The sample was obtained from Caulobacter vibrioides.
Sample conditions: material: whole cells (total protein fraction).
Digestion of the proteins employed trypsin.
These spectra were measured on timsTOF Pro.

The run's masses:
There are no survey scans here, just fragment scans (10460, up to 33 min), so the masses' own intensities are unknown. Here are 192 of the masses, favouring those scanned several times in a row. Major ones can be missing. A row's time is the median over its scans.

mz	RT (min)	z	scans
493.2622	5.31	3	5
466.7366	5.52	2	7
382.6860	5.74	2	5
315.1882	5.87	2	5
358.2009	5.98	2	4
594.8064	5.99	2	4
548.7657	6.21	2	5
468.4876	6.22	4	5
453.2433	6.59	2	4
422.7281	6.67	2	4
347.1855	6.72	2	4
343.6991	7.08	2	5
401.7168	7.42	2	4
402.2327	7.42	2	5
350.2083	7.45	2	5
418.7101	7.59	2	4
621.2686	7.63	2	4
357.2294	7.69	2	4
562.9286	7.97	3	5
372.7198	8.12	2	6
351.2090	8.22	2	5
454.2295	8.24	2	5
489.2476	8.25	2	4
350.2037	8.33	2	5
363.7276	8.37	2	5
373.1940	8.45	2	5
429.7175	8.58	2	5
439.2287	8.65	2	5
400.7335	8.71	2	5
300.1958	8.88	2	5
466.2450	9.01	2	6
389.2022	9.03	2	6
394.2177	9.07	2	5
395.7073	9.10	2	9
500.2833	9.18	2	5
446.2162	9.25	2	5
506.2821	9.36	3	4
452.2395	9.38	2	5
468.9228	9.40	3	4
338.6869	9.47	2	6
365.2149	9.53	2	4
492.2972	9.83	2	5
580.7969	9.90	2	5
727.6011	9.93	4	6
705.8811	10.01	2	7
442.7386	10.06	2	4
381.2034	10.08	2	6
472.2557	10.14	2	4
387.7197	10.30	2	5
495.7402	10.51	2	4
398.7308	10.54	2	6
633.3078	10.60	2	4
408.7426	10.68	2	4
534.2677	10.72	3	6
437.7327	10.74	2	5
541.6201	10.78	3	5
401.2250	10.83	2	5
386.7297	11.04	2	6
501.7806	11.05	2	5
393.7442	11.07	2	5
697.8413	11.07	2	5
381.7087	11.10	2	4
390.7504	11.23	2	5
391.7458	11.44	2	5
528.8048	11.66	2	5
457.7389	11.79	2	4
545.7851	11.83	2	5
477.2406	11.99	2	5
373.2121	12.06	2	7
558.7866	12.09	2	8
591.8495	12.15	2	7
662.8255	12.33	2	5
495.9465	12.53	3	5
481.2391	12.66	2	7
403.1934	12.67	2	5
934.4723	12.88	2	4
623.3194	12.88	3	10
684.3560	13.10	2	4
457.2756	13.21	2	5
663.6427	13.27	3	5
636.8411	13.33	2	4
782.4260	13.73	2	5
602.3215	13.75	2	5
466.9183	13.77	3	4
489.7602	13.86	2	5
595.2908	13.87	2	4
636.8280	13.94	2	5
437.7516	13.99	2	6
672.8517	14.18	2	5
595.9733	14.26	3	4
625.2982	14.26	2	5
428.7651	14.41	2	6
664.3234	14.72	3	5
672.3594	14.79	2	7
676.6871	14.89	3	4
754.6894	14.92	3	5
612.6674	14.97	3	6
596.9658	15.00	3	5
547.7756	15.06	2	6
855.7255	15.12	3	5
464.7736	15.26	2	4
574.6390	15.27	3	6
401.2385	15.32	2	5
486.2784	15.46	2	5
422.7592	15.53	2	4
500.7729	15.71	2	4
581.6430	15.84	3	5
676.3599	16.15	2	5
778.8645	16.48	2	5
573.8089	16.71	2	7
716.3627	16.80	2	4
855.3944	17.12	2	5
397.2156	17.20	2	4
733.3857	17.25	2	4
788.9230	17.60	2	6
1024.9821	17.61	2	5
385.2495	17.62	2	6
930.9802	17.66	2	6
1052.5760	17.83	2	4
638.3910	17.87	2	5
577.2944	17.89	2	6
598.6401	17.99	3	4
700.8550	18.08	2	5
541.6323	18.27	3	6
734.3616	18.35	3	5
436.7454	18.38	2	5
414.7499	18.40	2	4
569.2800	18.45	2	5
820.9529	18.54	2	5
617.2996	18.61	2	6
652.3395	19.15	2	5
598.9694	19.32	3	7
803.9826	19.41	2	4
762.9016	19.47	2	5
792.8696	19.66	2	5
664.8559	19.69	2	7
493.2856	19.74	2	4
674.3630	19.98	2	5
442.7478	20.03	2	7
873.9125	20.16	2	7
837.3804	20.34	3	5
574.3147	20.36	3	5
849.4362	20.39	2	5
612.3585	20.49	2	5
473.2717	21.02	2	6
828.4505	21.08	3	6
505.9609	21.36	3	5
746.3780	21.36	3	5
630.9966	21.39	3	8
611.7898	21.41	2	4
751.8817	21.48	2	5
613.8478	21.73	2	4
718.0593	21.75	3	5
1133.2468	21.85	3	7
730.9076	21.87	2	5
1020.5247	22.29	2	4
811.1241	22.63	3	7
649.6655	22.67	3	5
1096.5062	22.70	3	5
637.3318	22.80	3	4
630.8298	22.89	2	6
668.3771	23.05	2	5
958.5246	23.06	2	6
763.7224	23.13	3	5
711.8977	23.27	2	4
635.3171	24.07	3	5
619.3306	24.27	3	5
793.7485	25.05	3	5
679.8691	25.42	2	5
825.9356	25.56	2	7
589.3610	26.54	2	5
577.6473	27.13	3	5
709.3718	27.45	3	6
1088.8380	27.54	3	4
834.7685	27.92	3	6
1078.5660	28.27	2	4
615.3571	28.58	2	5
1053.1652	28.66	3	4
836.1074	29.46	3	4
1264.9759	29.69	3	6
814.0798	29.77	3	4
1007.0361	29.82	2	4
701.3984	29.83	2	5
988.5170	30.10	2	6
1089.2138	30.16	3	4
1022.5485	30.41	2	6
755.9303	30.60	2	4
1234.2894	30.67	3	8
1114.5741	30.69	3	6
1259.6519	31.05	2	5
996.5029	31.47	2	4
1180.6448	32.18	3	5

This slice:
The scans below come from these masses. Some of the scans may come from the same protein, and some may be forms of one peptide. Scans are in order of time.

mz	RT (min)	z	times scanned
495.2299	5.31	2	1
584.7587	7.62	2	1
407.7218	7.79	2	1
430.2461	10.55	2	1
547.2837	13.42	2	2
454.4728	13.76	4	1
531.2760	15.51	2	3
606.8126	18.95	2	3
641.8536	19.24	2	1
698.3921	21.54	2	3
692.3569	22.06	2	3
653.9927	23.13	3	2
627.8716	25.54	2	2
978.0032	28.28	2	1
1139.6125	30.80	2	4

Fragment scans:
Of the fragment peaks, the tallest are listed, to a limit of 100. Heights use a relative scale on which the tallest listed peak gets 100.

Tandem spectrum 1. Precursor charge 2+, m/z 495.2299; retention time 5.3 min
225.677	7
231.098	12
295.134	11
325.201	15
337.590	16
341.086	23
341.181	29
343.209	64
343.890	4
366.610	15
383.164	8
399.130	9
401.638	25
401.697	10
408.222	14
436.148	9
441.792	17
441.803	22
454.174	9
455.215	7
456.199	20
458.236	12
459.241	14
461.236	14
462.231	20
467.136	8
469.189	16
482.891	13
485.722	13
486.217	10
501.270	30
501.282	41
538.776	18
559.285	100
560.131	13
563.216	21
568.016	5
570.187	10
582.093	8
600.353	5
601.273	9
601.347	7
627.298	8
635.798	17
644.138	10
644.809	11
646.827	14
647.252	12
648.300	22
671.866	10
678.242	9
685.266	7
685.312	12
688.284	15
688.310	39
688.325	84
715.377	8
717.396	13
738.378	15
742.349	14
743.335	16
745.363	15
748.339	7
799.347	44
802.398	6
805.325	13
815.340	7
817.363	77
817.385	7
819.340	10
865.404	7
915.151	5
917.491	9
Identified fragments: 343.209 [y3 +PAR] | 458.236 [y4 +D] | 559.285 [y5 +T] | 688.325 [y6 +E] | 817.363 [y7 +E] | 647.252 [b6] | 815.340 [b8 +PA]
Best hit: ATEETDPAR
Confidence in the match: 0.99
Protein: DNA-directed RNA polymerase subunit beta (rpoB, Q9AAU2)

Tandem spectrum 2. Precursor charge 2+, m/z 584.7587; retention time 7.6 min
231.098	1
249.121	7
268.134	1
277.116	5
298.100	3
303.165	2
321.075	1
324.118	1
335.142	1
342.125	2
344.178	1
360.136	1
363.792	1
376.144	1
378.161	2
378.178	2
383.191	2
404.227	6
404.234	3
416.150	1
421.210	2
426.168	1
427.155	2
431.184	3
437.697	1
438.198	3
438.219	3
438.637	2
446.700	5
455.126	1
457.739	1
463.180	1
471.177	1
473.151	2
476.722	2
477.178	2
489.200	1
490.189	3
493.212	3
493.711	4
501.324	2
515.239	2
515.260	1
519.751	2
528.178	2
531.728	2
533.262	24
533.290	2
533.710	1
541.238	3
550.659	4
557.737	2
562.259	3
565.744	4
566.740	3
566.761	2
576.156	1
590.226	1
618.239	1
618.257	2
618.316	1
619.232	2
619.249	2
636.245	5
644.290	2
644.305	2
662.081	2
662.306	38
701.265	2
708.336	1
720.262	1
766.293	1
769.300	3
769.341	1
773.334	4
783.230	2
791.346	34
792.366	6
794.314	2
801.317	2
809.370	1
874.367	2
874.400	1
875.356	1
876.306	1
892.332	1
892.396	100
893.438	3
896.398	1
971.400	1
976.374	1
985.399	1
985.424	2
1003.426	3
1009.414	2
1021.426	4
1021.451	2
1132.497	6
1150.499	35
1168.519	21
Identified fragments: 404.227 [y4] | 533.262 [y5 +E] | 662.306 [y6 +E] | 791.346 [y7 +E] | 892.396 [y8 +T] | 446.700 [y8++] | 1021.451 [y9 +E] | 277.116 [b2 +FE] | 378.161 [b3 +T] | 636.245 [b5 +EE] | 515.260 [y5-H2O] | 644.305 [y6-H2O] | 773.334 [y7-H2O] | 875.356 [y8-NH3] | 437.697 [y8-H2O++] | 1003.426 [y9-H2O] | 489.200 [b4-H2O] | 618.239 [b5-H2O] | 976.374 [b9-H2O] | 249.121 [a2] | 231.098 [int ET] | 342.125 [int ETE-H2O] | 360.136 [int ETE]
Best hit: FETEEETGAR
Confidence in the match: 0.99
Protein: DNA-directed RNA polymerase subunit beta (rpoB, Q9AAU2)

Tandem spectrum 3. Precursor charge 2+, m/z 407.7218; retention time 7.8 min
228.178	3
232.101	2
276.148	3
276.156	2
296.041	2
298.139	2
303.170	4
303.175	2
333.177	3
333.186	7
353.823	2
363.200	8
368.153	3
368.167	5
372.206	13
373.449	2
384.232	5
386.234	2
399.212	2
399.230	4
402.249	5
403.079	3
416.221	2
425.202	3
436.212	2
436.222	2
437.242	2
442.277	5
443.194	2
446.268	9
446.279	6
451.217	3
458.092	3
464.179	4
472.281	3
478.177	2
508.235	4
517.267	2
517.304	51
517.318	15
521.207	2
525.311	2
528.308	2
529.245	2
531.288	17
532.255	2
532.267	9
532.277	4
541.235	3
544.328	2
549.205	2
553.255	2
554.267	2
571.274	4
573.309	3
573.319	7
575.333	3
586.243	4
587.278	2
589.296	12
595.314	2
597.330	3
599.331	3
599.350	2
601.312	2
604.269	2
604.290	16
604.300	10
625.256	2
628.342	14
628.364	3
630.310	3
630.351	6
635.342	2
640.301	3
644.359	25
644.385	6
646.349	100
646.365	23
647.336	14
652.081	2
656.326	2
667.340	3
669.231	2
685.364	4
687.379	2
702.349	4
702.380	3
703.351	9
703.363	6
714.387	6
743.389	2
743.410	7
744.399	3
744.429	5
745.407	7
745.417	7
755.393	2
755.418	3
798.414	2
Identified fragments: 333.186 [y3 +TGR] | 446.268 [y4 +L] | 517.304 [y5 +A] | 646.349 [y6 +E] | 743.410 [y7 +P] | 372.206 [y7++] | 298.139 [b3 +APE] | 628.342 [y6-H2O] | 363.200 [y7-H2O++] | 399.212 [prec-NH3++]
Best hit: APEALTGR
Confidence in the match: 0.98
Protein: DNA-directed RNA polymerase subunit beta (rpoB, Q9AAU2)

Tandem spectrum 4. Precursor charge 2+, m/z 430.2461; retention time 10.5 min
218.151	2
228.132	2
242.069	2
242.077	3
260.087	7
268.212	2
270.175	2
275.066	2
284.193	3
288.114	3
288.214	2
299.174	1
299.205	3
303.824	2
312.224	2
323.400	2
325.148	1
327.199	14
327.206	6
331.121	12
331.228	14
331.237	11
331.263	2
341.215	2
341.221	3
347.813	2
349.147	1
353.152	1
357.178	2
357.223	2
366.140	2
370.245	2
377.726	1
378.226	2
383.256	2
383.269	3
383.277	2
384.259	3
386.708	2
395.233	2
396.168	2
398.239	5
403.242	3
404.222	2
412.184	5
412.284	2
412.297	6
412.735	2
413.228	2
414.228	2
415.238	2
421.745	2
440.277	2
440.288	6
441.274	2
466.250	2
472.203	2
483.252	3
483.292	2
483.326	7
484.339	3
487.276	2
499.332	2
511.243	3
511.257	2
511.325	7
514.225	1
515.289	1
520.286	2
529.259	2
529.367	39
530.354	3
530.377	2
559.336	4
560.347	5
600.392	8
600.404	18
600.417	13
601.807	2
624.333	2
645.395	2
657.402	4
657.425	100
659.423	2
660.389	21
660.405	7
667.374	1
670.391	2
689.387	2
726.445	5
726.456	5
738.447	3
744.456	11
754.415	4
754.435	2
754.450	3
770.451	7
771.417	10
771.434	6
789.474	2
Identified fragments: 218.151 [y2 +AK] | 331.237 [y3 +I] | 529.367 [y5 +VV] | 600.404 [y6 +A] | 657.425 [y7 +G] | 744.456 [y8 +S] | 260.087 [b3 +DSG] | 331.121 [b4 +A] | 529.259 [b6 +VV] | 726.456 [y8-H2O] | 242.077 [b3-H2O] | 412.184 [b5-H2O] | 511.243 [b6-H2O] | 624.333 [b7-H2O] | 228.132 [int GAV] | 284.193 [int VIA] | 312.224 [int VVI] | 327.199 [int GAVV]
Best hit: DSGAVVIAK
Confidence in the match: 0.99
Protein: DNA-directed RNA polymerase subunit beta (rpoB, Q9AAU2)

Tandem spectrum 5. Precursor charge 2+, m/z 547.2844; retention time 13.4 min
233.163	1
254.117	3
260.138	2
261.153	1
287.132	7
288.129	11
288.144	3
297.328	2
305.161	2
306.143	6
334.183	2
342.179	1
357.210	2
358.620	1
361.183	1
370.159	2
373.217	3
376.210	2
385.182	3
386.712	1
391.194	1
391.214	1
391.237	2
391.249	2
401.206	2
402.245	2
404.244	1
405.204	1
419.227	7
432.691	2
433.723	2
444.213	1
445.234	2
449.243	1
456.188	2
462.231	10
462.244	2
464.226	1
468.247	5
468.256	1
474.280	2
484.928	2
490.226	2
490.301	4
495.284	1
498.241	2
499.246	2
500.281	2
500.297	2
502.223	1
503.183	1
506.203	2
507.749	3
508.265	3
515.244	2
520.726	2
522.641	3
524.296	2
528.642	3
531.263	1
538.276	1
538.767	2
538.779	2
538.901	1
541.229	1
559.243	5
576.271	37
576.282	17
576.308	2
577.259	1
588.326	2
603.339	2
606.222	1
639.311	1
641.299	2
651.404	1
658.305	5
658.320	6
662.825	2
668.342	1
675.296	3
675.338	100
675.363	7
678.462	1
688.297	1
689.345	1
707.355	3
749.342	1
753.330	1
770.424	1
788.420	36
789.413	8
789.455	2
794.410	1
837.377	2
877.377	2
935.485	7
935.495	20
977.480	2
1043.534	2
Identified fragments: 405.204 [y3 +TER] | 462.231 [y4 +G] | 576.271 [y5 +N] | 675.338 [y6 +V] | 788.420 [y7 +I] | 935.495 [y8 +F] | 468.247 [y8++] | 306.143 [b3 +GTF] | 419.227 [b4 +I] | 287.132 [y2-NH3] | 444.213 [y4-H2O] | 559.243 [y5-NH3] | 658.320 [y6-NH3] | 770.424 [y7-H2O] | 288.129 [b3-H2O] | 500.281 [b5-H2O] | 538.276 [prec-H2O++] | 538.767 [prec-NH3++] | 538.779 [prec-H2O++ M+1]
Best hit: GTFIVNGTER
Confidence in the match: 0.99
Protein: DNA-directed RNA polymerase subunit beta (rpoB, Q9AAU2)

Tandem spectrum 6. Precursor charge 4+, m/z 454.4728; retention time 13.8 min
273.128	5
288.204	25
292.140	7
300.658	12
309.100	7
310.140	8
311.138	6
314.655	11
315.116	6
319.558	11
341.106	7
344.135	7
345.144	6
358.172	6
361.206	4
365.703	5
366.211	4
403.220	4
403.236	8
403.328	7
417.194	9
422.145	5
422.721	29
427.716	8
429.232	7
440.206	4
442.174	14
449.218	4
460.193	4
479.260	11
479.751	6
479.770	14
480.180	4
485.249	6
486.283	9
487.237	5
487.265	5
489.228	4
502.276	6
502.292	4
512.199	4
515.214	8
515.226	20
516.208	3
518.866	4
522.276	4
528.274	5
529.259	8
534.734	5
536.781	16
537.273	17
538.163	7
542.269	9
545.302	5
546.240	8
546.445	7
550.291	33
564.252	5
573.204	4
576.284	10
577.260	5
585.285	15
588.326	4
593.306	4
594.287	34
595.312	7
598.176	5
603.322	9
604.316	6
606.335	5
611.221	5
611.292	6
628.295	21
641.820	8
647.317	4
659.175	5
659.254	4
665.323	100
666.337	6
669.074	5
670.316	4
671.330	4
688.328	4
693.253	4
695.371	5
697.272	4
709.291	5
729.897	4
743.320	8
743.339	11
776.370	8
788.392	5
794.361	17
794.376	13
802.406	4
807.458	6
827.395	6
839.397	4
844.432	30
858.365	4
Identified fragments: 502.292 [y4] | 844.432 [y7 +DNL] | 422.721 [y7++] | 479.260 [y8++ +I] | 536.781 [y9++ +D] | 594.287 [y10++ +D] | 515.226 [b5] | 628.295 [b6 +I] | 314.655 [b6++] | 743.339 [b7 +D] | 858.365 [b8 +D] | 485.249 [y4-NH3] | 528.274 [y9-NH3++] | 585.285 [y10-H2O++] | 641.820 [y11-H2O++] | 534.734 [b10-H2O++]
Best hit: DGRGEIDDIDNLGNRR
Confidence in the match: 0.90
Protein: DNA-directed RNA polymerase subunit beta (rpoB, Q9AAU2)

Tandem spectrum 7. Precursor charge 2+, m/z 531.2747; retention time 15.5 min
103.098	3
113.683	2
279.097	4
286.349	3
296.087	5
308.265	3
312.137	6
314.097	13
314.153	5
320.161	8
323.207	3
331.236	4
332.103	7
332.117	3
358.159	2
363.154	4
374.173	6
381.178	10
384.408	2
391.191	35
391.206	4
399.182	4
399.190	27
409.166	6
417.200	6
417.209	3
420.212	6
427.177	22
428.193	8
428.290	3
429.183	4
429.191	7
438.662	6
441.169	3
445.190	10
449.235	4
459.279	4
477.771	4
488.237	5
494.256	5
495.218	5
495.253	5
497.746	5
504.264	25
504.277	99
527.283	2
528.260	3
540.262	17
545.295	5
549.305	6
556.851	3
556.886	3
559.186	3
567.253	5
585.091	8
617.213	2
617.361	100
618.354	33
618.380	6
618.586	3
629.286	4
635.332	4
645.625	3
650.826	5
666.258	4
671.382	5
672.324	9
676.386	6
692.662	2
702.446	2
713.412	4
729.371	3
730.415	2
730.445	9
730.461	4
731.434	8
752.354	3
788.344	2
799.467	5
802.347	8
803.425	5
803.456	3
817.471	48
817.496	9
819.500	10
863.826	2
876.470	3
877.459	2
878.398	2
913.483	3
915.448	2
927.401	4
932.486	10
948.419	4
Identified fragments: 391.191 [y3 +SER] | 504.277 [y4 +I] | 617.361 [y5 +L] | 730.445 [y6 +I] | 817.471 [y7 +S] | 932.486 [y8 +D] | 332.103 [b3 +EDS] | 445.190 [b4 +I] | 374.173 [y3-NH3] | 713.412 [y6-NH3] | 799.467 [y7-H2O] | 314.097 [b3-H2O] | 427.177 [b4-H2O] | 540.262 [b5-H2O]
Best hit: EDSILISER
Confidence in the match: 0.99
Protein: DNA-directed RNA polymerase subunit beta (rpoB, Q9AAU2)

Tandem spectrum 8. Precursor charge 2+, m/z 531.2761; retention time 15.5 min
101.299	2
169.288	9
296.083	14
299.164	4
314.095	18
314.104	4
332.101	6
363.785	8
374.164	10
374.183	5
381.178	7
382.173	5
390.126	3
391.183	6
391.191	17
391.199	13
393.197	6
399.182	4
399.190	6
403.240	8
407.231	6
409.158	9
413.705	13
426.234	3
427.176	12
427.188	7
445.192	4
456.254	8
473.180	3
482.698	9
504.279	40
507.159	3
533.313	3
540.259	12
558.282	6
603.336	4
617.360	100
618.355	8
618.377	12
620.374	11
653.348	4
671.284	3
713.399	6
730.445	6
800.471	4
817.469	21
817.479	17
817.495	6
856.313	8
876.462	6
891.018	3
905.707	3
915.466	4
The same precursor as scan 7 and at about the same time. Recurring here: that scan's b4, y3, y4, y5, y6 and y7.
Identified fragments: 391.191 [y3 +SER] | 504.279 [y4 +I] | 617.360 [y5 +L] | 730.445 [y6 +I] | 817.479 [y7 +S] | 445.192 [b4] | 558.282 [b5 +L] | 374.164 [y3-NH3] | 915.466 [y8-NH3] | 314.095 [b3-H2O] | 427.188 [b4-H2O] | 540.259 [b5-H2O] | 653.348 [b6-H2O]
Best hit: EDSILISER
Confidence in the match: 0.99
Protein: DNA-directed RNA polymerase subunit beta (rpoB, Q9AAU2)

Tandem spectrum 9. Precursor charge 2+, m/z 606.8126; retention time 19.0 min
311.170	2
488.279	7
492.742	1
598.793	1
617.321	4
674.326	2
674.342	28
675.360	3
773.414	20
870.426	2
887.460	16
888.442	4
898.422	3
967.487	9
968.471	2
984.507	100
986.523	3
Identified fragments: 488.279 [y4] | 617.321 [y5 +E] | 674.342 [y6 +G] | 773.414 [y7 +V] | 887.460 [y8 +N] | 984.507 [y9 +P] | 870.426 [y8-NH3] | 967.487 [y9-NH3] | 311.170 [int PNV]
Best hit: DIPNVGEEALR
Confidence in the match: 0.99
Protein: DNA-directed RNA polymerase subunit beta (rpoB, Q9AAU2)

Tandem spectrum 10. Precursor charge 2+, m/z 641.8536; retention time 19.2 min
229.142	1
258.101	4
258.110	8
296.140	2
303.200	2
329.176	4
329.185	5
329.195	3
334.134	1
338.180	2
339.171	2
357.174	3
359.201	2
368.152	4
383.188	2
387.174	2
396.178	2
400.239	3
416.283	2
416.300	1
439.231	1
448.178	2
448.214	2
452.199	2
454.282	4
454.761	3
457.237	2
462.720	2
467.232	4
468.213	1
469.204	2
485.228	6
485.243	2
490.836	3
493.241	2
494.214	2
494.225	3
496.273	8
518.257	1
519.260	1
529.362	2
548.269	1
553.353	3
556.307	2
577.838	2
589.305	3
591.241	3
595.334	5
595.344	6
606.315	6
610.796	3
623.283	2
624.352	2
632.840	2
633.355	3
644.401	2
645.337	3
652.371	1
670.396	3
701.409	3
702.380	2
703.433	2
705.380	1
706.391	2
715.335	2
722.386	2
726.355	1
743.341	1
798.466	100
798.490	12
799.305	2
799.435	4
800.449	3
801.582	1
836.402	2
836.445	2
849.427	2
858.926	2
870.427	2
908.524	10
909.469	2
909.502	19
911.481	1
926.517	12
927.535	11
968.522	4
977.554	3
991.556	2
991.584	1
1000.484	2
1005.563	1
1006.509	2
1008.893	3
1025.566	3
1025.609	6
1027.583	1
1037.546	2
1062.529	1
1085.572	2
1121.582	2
Identified fragments: 303.200 [y3 +VGK] | 416.283 [y4 +L] | 529.362 [y5 +I] | 644.401 [y6 +D] | 701.409 [y7 +G] | 798.466 [y8 +P] | 926.517 [y9 +Q] | 1025.609 [y10 +V] | 258.110 [b3 +GAE] | 357.174 [b4 +V] | 485.243 [b5 +Q] | 908.524 [y9-H2O] | 909.502 [y9-NH3] | 454.761 [y9-H2O++] | 339.171 [b4-H2O] | 467.232 [b5-H2O] | 468.213 [b5-NH3] | 1062.529 [b11-NH3] | 329.176 [a4] | 457.237 [a5] | 632.840 [prec-H2O++] | 383.188 [int PGDI] | 496.273 [int PGDIL] | 595.344 [int PGDILV]
Best hit: GAEVQPGDILVGK
Confidence in the match: 0.99
Protein: DNA-directed RNA polymerase subunit beta (rpoB, Q9AAU2)

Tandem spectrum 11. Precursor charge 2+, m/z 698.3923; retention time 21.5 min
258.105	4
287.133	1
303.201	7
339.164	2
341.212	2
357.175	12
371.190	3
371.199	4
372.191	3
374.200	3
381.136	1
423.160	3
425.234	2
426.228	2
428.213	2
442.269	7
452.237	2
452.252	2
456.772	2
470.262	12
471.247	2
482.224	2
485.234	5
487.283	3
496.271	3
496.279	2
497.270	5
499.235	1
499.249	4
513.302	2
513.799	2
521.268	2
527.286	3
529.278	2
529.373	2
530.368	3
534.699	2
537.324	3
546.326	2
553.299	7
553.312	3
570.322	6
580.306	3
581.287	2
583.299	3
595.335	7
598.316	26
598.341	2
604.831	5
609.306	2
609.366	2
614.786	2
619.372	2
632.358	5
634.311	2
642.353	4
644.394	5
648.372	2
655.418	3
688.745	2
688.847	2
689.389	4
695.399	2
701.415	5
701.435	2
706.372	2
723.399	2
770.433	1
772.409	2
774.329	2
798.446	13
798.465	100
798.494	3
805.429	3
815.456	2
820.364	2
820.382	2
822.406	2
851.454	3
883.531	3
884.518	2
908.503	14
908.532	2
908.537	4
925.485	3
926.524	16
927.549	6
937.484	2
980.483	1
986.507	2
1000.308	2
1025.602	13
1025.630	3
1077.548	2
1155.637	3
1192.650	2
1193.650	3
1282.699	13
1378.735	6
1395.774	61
Compared with scan 10, this peptide measures about 113.08 Da heavier. Shared peaks include that scan's y3, y5, y6, y7, y8, y9 and y10. Shifted by that mass: that scan's b3 to 371.190 (b4 here), b4 to 470.262 (b5 here), b5 to 598.316 (b6 here).
Identified fragments: 303.201 [y3 +VGK] | 529.373 [y5 +IL] | 644.394 [y6 +D] | 701.415 [y7 +G] | 798.465 [y8 +P] | 926.524 [y9 +Q] | 1025.602 [y10 +V] | 513.302 [y10++] | 1282.699 [y13 +GAE] | 371.190 [b4] | 470.262 [b5 +V] | 598.316 [b6 +Q] | 1192.650 [b12] | 908.503 [y9-H2O] | 604.831 [y12-NH3++] | 452.252 [b5-H2O] | 580.306 [b6-H2O] | 581.287 [b6-NH3] | 570.322 [a6] | 689.389 [prec-H2O++] | 1395.774 [prec] | 258.105 [int GAE] | 339.164 [int EVQ-H2O] | 357.175 [int EVQ] | 428.213 [int AEVQ] | 496.271 [int PGDIL] | 513.799 [y10++ M+1] | 1193.650 [b12 M+1]
Best hit: IGAEVQPGDILVGK
Confidence in the match: 0.99
Protein: DNA-directed RNA polymerase subunit beta (rpoB, Q9AAU2)

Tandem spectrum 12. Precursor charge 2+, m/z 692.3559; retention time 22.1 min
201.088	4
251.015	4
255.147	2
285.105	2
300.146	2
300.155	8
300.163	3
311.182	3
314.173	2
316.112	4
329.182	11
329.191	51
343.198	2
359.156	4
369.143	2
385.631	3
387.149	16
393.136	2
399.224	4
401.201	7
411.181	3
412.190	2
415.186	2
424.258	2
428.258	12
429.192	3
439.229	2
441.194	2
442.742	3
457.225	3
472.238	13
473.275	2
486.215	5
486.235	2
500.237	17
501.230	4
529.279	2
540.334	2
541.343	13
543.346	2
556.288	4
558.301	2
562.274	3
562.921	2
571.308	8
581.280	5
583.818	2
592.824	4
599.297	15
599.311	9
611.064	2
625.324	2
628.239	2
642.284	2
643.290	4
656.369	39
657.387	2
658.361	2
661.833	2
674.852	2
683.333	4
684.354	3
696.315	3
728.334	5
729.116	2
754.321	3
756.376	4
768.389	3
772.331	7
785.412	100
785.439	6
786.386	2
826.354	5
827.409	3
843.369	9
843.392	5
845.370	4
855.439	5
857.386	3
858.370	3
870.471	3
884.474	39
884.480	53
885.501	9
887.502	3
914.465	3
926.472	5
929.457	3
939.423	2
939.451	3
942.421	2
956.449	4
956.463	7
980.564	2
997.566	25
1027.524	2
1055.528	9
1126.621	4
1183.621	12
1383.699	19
Identified fragments: 329.191 [y3 +PGR] | 428.258 [y4 +V] | 541.343 [y5 +L] | 656.369 [y6 +D] | 785.412 [y7 +E] | 884.480 [y8 +V] | 442.742 [y8++] | 997.566 [y9 +I] | 1126.621 [y10 +E] | 1183.621 [y11 +G] | 201.088 [b2 +AE] | 387.149 [b4 +GE] | 500.237 [b5 +I] | 599.297 [b6 +V] | 728.334 [b7 +E] | 843.369 [b8 +D] | 956.463 [b9 +L] | 1055.528 [b10 +V] | 311.182 [y3-H2O] | 768.389 [y7-NH3] | 369.143 [b4-H2O] | 359.156 [a4] | 472.238 [a5] | 571.308 [a6] | 1027.524 [a10] | 1383.699 [prec] | 300.155 [int GEI] | 316.112 [int EGE] | 399.224 [int GEIV] | 429.192 [int EGEI] | 457.225 [int IVED]
Best hit: AEGEIVEDLVPGR
Confidence in the match: 0.99
Protein: DNA-directed RNA polymerase subunit beta (rpoB, Q9AAU2)

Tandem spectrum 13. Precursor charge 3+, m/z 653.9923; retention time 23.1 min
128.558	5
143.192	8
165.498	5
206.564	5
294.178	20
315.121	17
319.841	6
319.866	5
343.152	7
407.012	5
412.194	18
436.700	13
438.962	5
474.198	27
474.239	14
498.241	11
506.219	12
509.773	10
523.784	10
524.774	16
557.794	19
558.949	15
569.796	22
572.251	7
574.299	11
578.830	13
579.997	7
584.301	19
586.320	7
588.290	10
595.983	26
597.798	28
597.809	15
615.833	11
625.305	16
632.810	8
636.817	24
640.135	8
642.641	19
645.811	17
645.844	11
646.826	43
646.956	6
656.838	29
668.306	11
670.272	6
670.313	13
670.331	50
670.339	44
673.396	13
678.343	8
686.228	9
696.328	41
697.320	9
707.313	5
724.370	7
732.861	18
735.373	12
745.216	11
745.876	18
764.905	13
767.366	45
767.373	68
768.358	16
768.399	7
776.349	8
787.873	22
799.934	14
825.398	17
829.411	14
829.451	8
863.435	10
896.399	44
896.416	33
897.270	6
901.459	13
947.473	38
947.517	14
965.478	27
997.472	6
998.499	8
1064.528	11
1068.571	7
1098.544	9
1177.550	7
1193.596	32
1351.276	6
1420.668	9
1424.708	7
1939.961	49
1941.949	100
Identified fragments: 294.178 [y2 +FK] | 625.305 [y5 +EAM] | 696.328 [y6 +A] | 767.366 [y7 +A] | 896.416 [y8 +E] | 498.241 [y9++ +V] | 645.811 [y12++ +PPT] | 670.331 [b6] | 767.373 [b7 +P] | 965.478 [b9 +PT] | 1064.528 [b10 +V] | 1193.596 [b11 +E] | 632.810 [b12++ +A] | 732.861 [b14++ +AE] | 768.358 [b15++ +A] | 636.817 [y12-H2O++] | 947.473 [b9-H2O] | 474.239 [b9-H2O++] | 523.784 [b10-H2O++] | 588.290 [b11-H2O++] | 825.398 [b16-NH3++]
Best hit: VMRPGEPPTVEAAEAMFK
Confidence in the match: 0.99
Protein: DNA-directed RNA polymerase subunit beta (rpoB, Q9AAU2)

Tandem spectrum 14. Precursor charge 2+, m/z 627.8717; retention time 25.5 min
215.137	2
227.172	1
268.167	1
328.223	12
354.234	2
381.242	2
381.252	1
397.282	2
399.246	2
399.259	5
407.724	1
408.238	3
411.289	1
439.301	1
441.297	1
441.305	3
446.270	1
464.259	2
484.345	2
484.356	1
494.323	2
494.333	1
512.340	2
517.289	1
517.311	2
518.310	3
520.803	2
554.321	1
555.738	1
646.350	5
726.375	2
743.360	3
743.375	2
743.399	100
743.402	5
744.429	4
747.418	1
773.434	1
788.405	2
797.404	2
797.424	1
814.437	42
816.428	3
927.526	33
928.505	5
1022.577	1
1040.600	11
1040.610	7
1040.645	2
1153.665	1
Relative to scan 3, the neutral mass is about 440.30 Da heavier. The peaks in common include scan 3's y4, y5, y6 and y7.
Identified fragments: 446.270 [y4] | 517.311 [y5 +A] | 646.350 [y6 +E] | 743.402 [y7 +P] | 814.437 [y8 +A] | 407.724 [y8++] | 927.526 [y9 +L] | 464.259 [y9++] | 1040.610 [y10 +L] | 520.803 [y10++] | 215.137 [b2 +TL] | 328.223 [b3 +L] | 441.305 [b4 +L] | 512.340 [b5 +A] | 726.375 [y7-NH3] | 797.424 [y8-NH3] | 494.333 [b5-H2O] | 484.345 [a5] | 227.172 [int LL]
Best hit: TLLLAPEALTGR
Confidence in the match: 0.99
Protein: DNA-directed RNA polymerase subunit beta (rpoB, Q9AAU2)

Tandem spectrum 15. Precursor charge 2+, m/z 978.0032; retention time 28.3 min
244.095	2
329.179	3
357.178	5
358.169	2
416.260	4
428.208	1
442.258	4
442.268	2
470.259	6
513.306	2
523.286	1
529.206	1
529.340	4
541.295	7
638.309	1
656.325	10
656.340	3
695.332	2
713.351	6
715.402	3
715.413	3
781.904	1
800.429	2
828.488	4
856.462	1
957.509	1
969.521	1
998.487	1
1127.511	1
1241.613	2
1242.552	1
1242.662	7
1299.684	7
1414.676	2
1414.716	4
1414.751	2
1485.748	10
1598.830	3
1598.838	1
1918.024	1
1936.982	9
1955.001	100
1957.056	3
Identified fragments: 416.260 [y4] | 529.340 [y5 +L] | 715.413 [y7 +GE] | 828.488 [y8 +L] | 1242.662 [y12] | 1299.684 [y13 +G] | 1414.716 [y14 +D] | 1485.748 [y15 +A] | 1598.838 [y16 +I] | 856.462 [y17++ +I] | 244.095 [b3 +AGD] | 357.178 [b4 +I] | 470.259 [b5 +I] | 541.295 [b6 +A] | 656.325 [b7 +D] | 713.351 [b8 +G] | 998.487 [b11 +PST] | 1127.511 [b12 +E] | 523.286 [b6-H2O] | 638.309 [b7-H2O] | 695.332 [b8-H2O] | 329.179 [a4] | 442.268 [a5] | 1955.001 [prec]
Best hit: AGDIIADGPSTELGELALGR
Confidence in the match: 0.99
Protein: DNA-directed RNA polymerase subunit beta (rpoB, Q9AAU2)

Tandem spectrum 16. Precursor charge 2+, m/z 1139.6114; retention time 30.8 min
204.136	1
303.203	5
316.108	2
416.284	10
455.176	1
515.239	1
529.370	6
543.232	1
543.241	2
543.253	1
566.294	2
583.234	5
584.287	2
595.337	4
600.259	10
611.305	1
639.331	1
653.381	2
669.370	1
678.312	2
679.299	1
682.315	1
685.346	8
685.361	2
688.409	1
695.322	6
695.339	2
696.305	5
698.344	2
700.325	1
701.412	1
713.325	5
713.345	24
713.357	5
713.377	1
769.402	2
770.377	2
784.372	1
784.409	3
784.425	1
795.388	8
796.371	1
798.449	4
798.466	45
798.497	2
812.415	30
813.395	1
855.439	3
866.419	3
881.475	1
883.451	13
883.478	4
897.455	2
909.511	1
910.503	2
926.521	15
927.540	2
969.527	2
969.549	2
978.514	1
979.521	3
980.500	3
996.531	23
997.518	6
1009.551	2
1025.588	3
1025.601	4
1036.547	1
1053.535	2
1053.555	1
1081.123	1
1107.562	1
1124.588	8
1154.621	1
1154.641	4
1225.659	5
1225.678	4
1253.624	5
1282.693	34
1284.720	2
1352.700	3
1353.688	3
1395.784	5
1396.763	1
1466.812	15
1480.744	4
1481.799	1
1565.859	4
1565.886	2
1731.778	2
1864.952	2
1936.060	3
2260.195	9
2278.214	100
Relative to scan 11, this peptide measures about 882.44 Da heavier. Recurring here: scan 11's y3, y5, y7, y8, y9, y10 and y13. Shifted by that mass: scan 11's b4 to 1253.624 (b13 here), b5 to 1352.700 (b14 here), b6 to 1480.744 (b15 here).
Identified fragments: 204.136 [y2 +GK] | 303.203 [y3 +V] | 416.284 [y4 +L] | 529.370 [y5 +I] | 701.412 [y7 +GD] | 798.466 [y8 +P] | 926.521 [y9 +Q] | 1025.601 [y10 +V] | 1154.641 [y11 +E] | 1225.678 [y12 +A] | 1282.693 [y13 +G] | 1395.784 [y14 +I] | 1466.812 [y15 +A] | 1565.886 [y16 +V] | 1936.060 [y20] | 543.241 [b5] | 600.259 [b6 +G] | 713.345 [b7 +I] | 812.415 [b8 +V] | 883.451 [b9 +A] | 996.531 [b10 +I] | 1053.555 [b11 +G] | 1124.588 [b12 +A] | 1253.624 [b13 +E] | 1352.700 [b14 +V] | 1480.744 [b15 +Q] | 909.511 [y9-NH3] | 455.176 [b4-NH3] | 583.234 [b6-NH3] | 695.339 [b7-H2O] | 795.388 [b8-NH3] | 866.419 [b9-NH3] | 978.514 [b10-H2O] | 979.521 [b10-NH3] | 1036.547 [b11-NH3] | 1107.562 [b12-NH3] | 685.346 [a7] | 2278.214 [prec]
Best hit: NLDEAGIVAIGAEVQPGDILVGK
Confidence in the match: 0.99
Protein: DNA-directed RNA polymerase subunit beta (rpoB, Q9AAU2)

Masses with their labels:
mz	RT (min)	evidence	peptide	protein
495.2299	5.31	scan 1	ATEETDPAR	rpoB
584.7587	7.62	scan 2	FETEEETGAR	rpoB
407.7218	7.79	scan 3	APEALTGR	rpoB
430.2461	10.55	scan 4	DSGAVVIAK	rpoB
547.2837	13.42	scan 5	GTFIVNGTER	rpoB
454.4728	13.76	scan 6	DGRGEIDDIDNLGNRR	rpoB
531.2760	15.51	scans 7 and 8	EDSILISER	rpoB
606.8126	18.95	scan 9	DIPNVGEEALR	rpoB
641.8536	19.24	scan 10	GAEVQPGDILVGK	rpoB
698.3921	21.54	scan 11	IGAEVQPGDILVGK	rpoB
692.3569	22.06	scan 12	AEGEIVEDLVPGR	rpoB
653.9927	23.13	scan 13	VMRPGEPPTVEAAEAMFK	rpoB
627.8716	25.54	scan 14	TLLLAPEALTGR	rpoB
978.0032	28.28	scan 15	AGDIIADGPSTELGELALGR	rpoB
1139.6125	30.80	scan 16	NLDEAGIVAIGAEVQPGDILVGK	rpoB

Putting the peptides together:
- Scans 1, 2, 3, 4, 5, 6, 7, 8, 9, 10, 11, 12, 13, 14, 15 and 16: 15 peptides of DNA-directed RNA polymerase subunit beta (rpoB, Q9AAU2). These scans cover residues 109-118, 140-149, 292-303, 377-394, 445-460, 632-644, 718-726, 743-751, 785-804, 819-827 and 859-892 of its 1356 residues.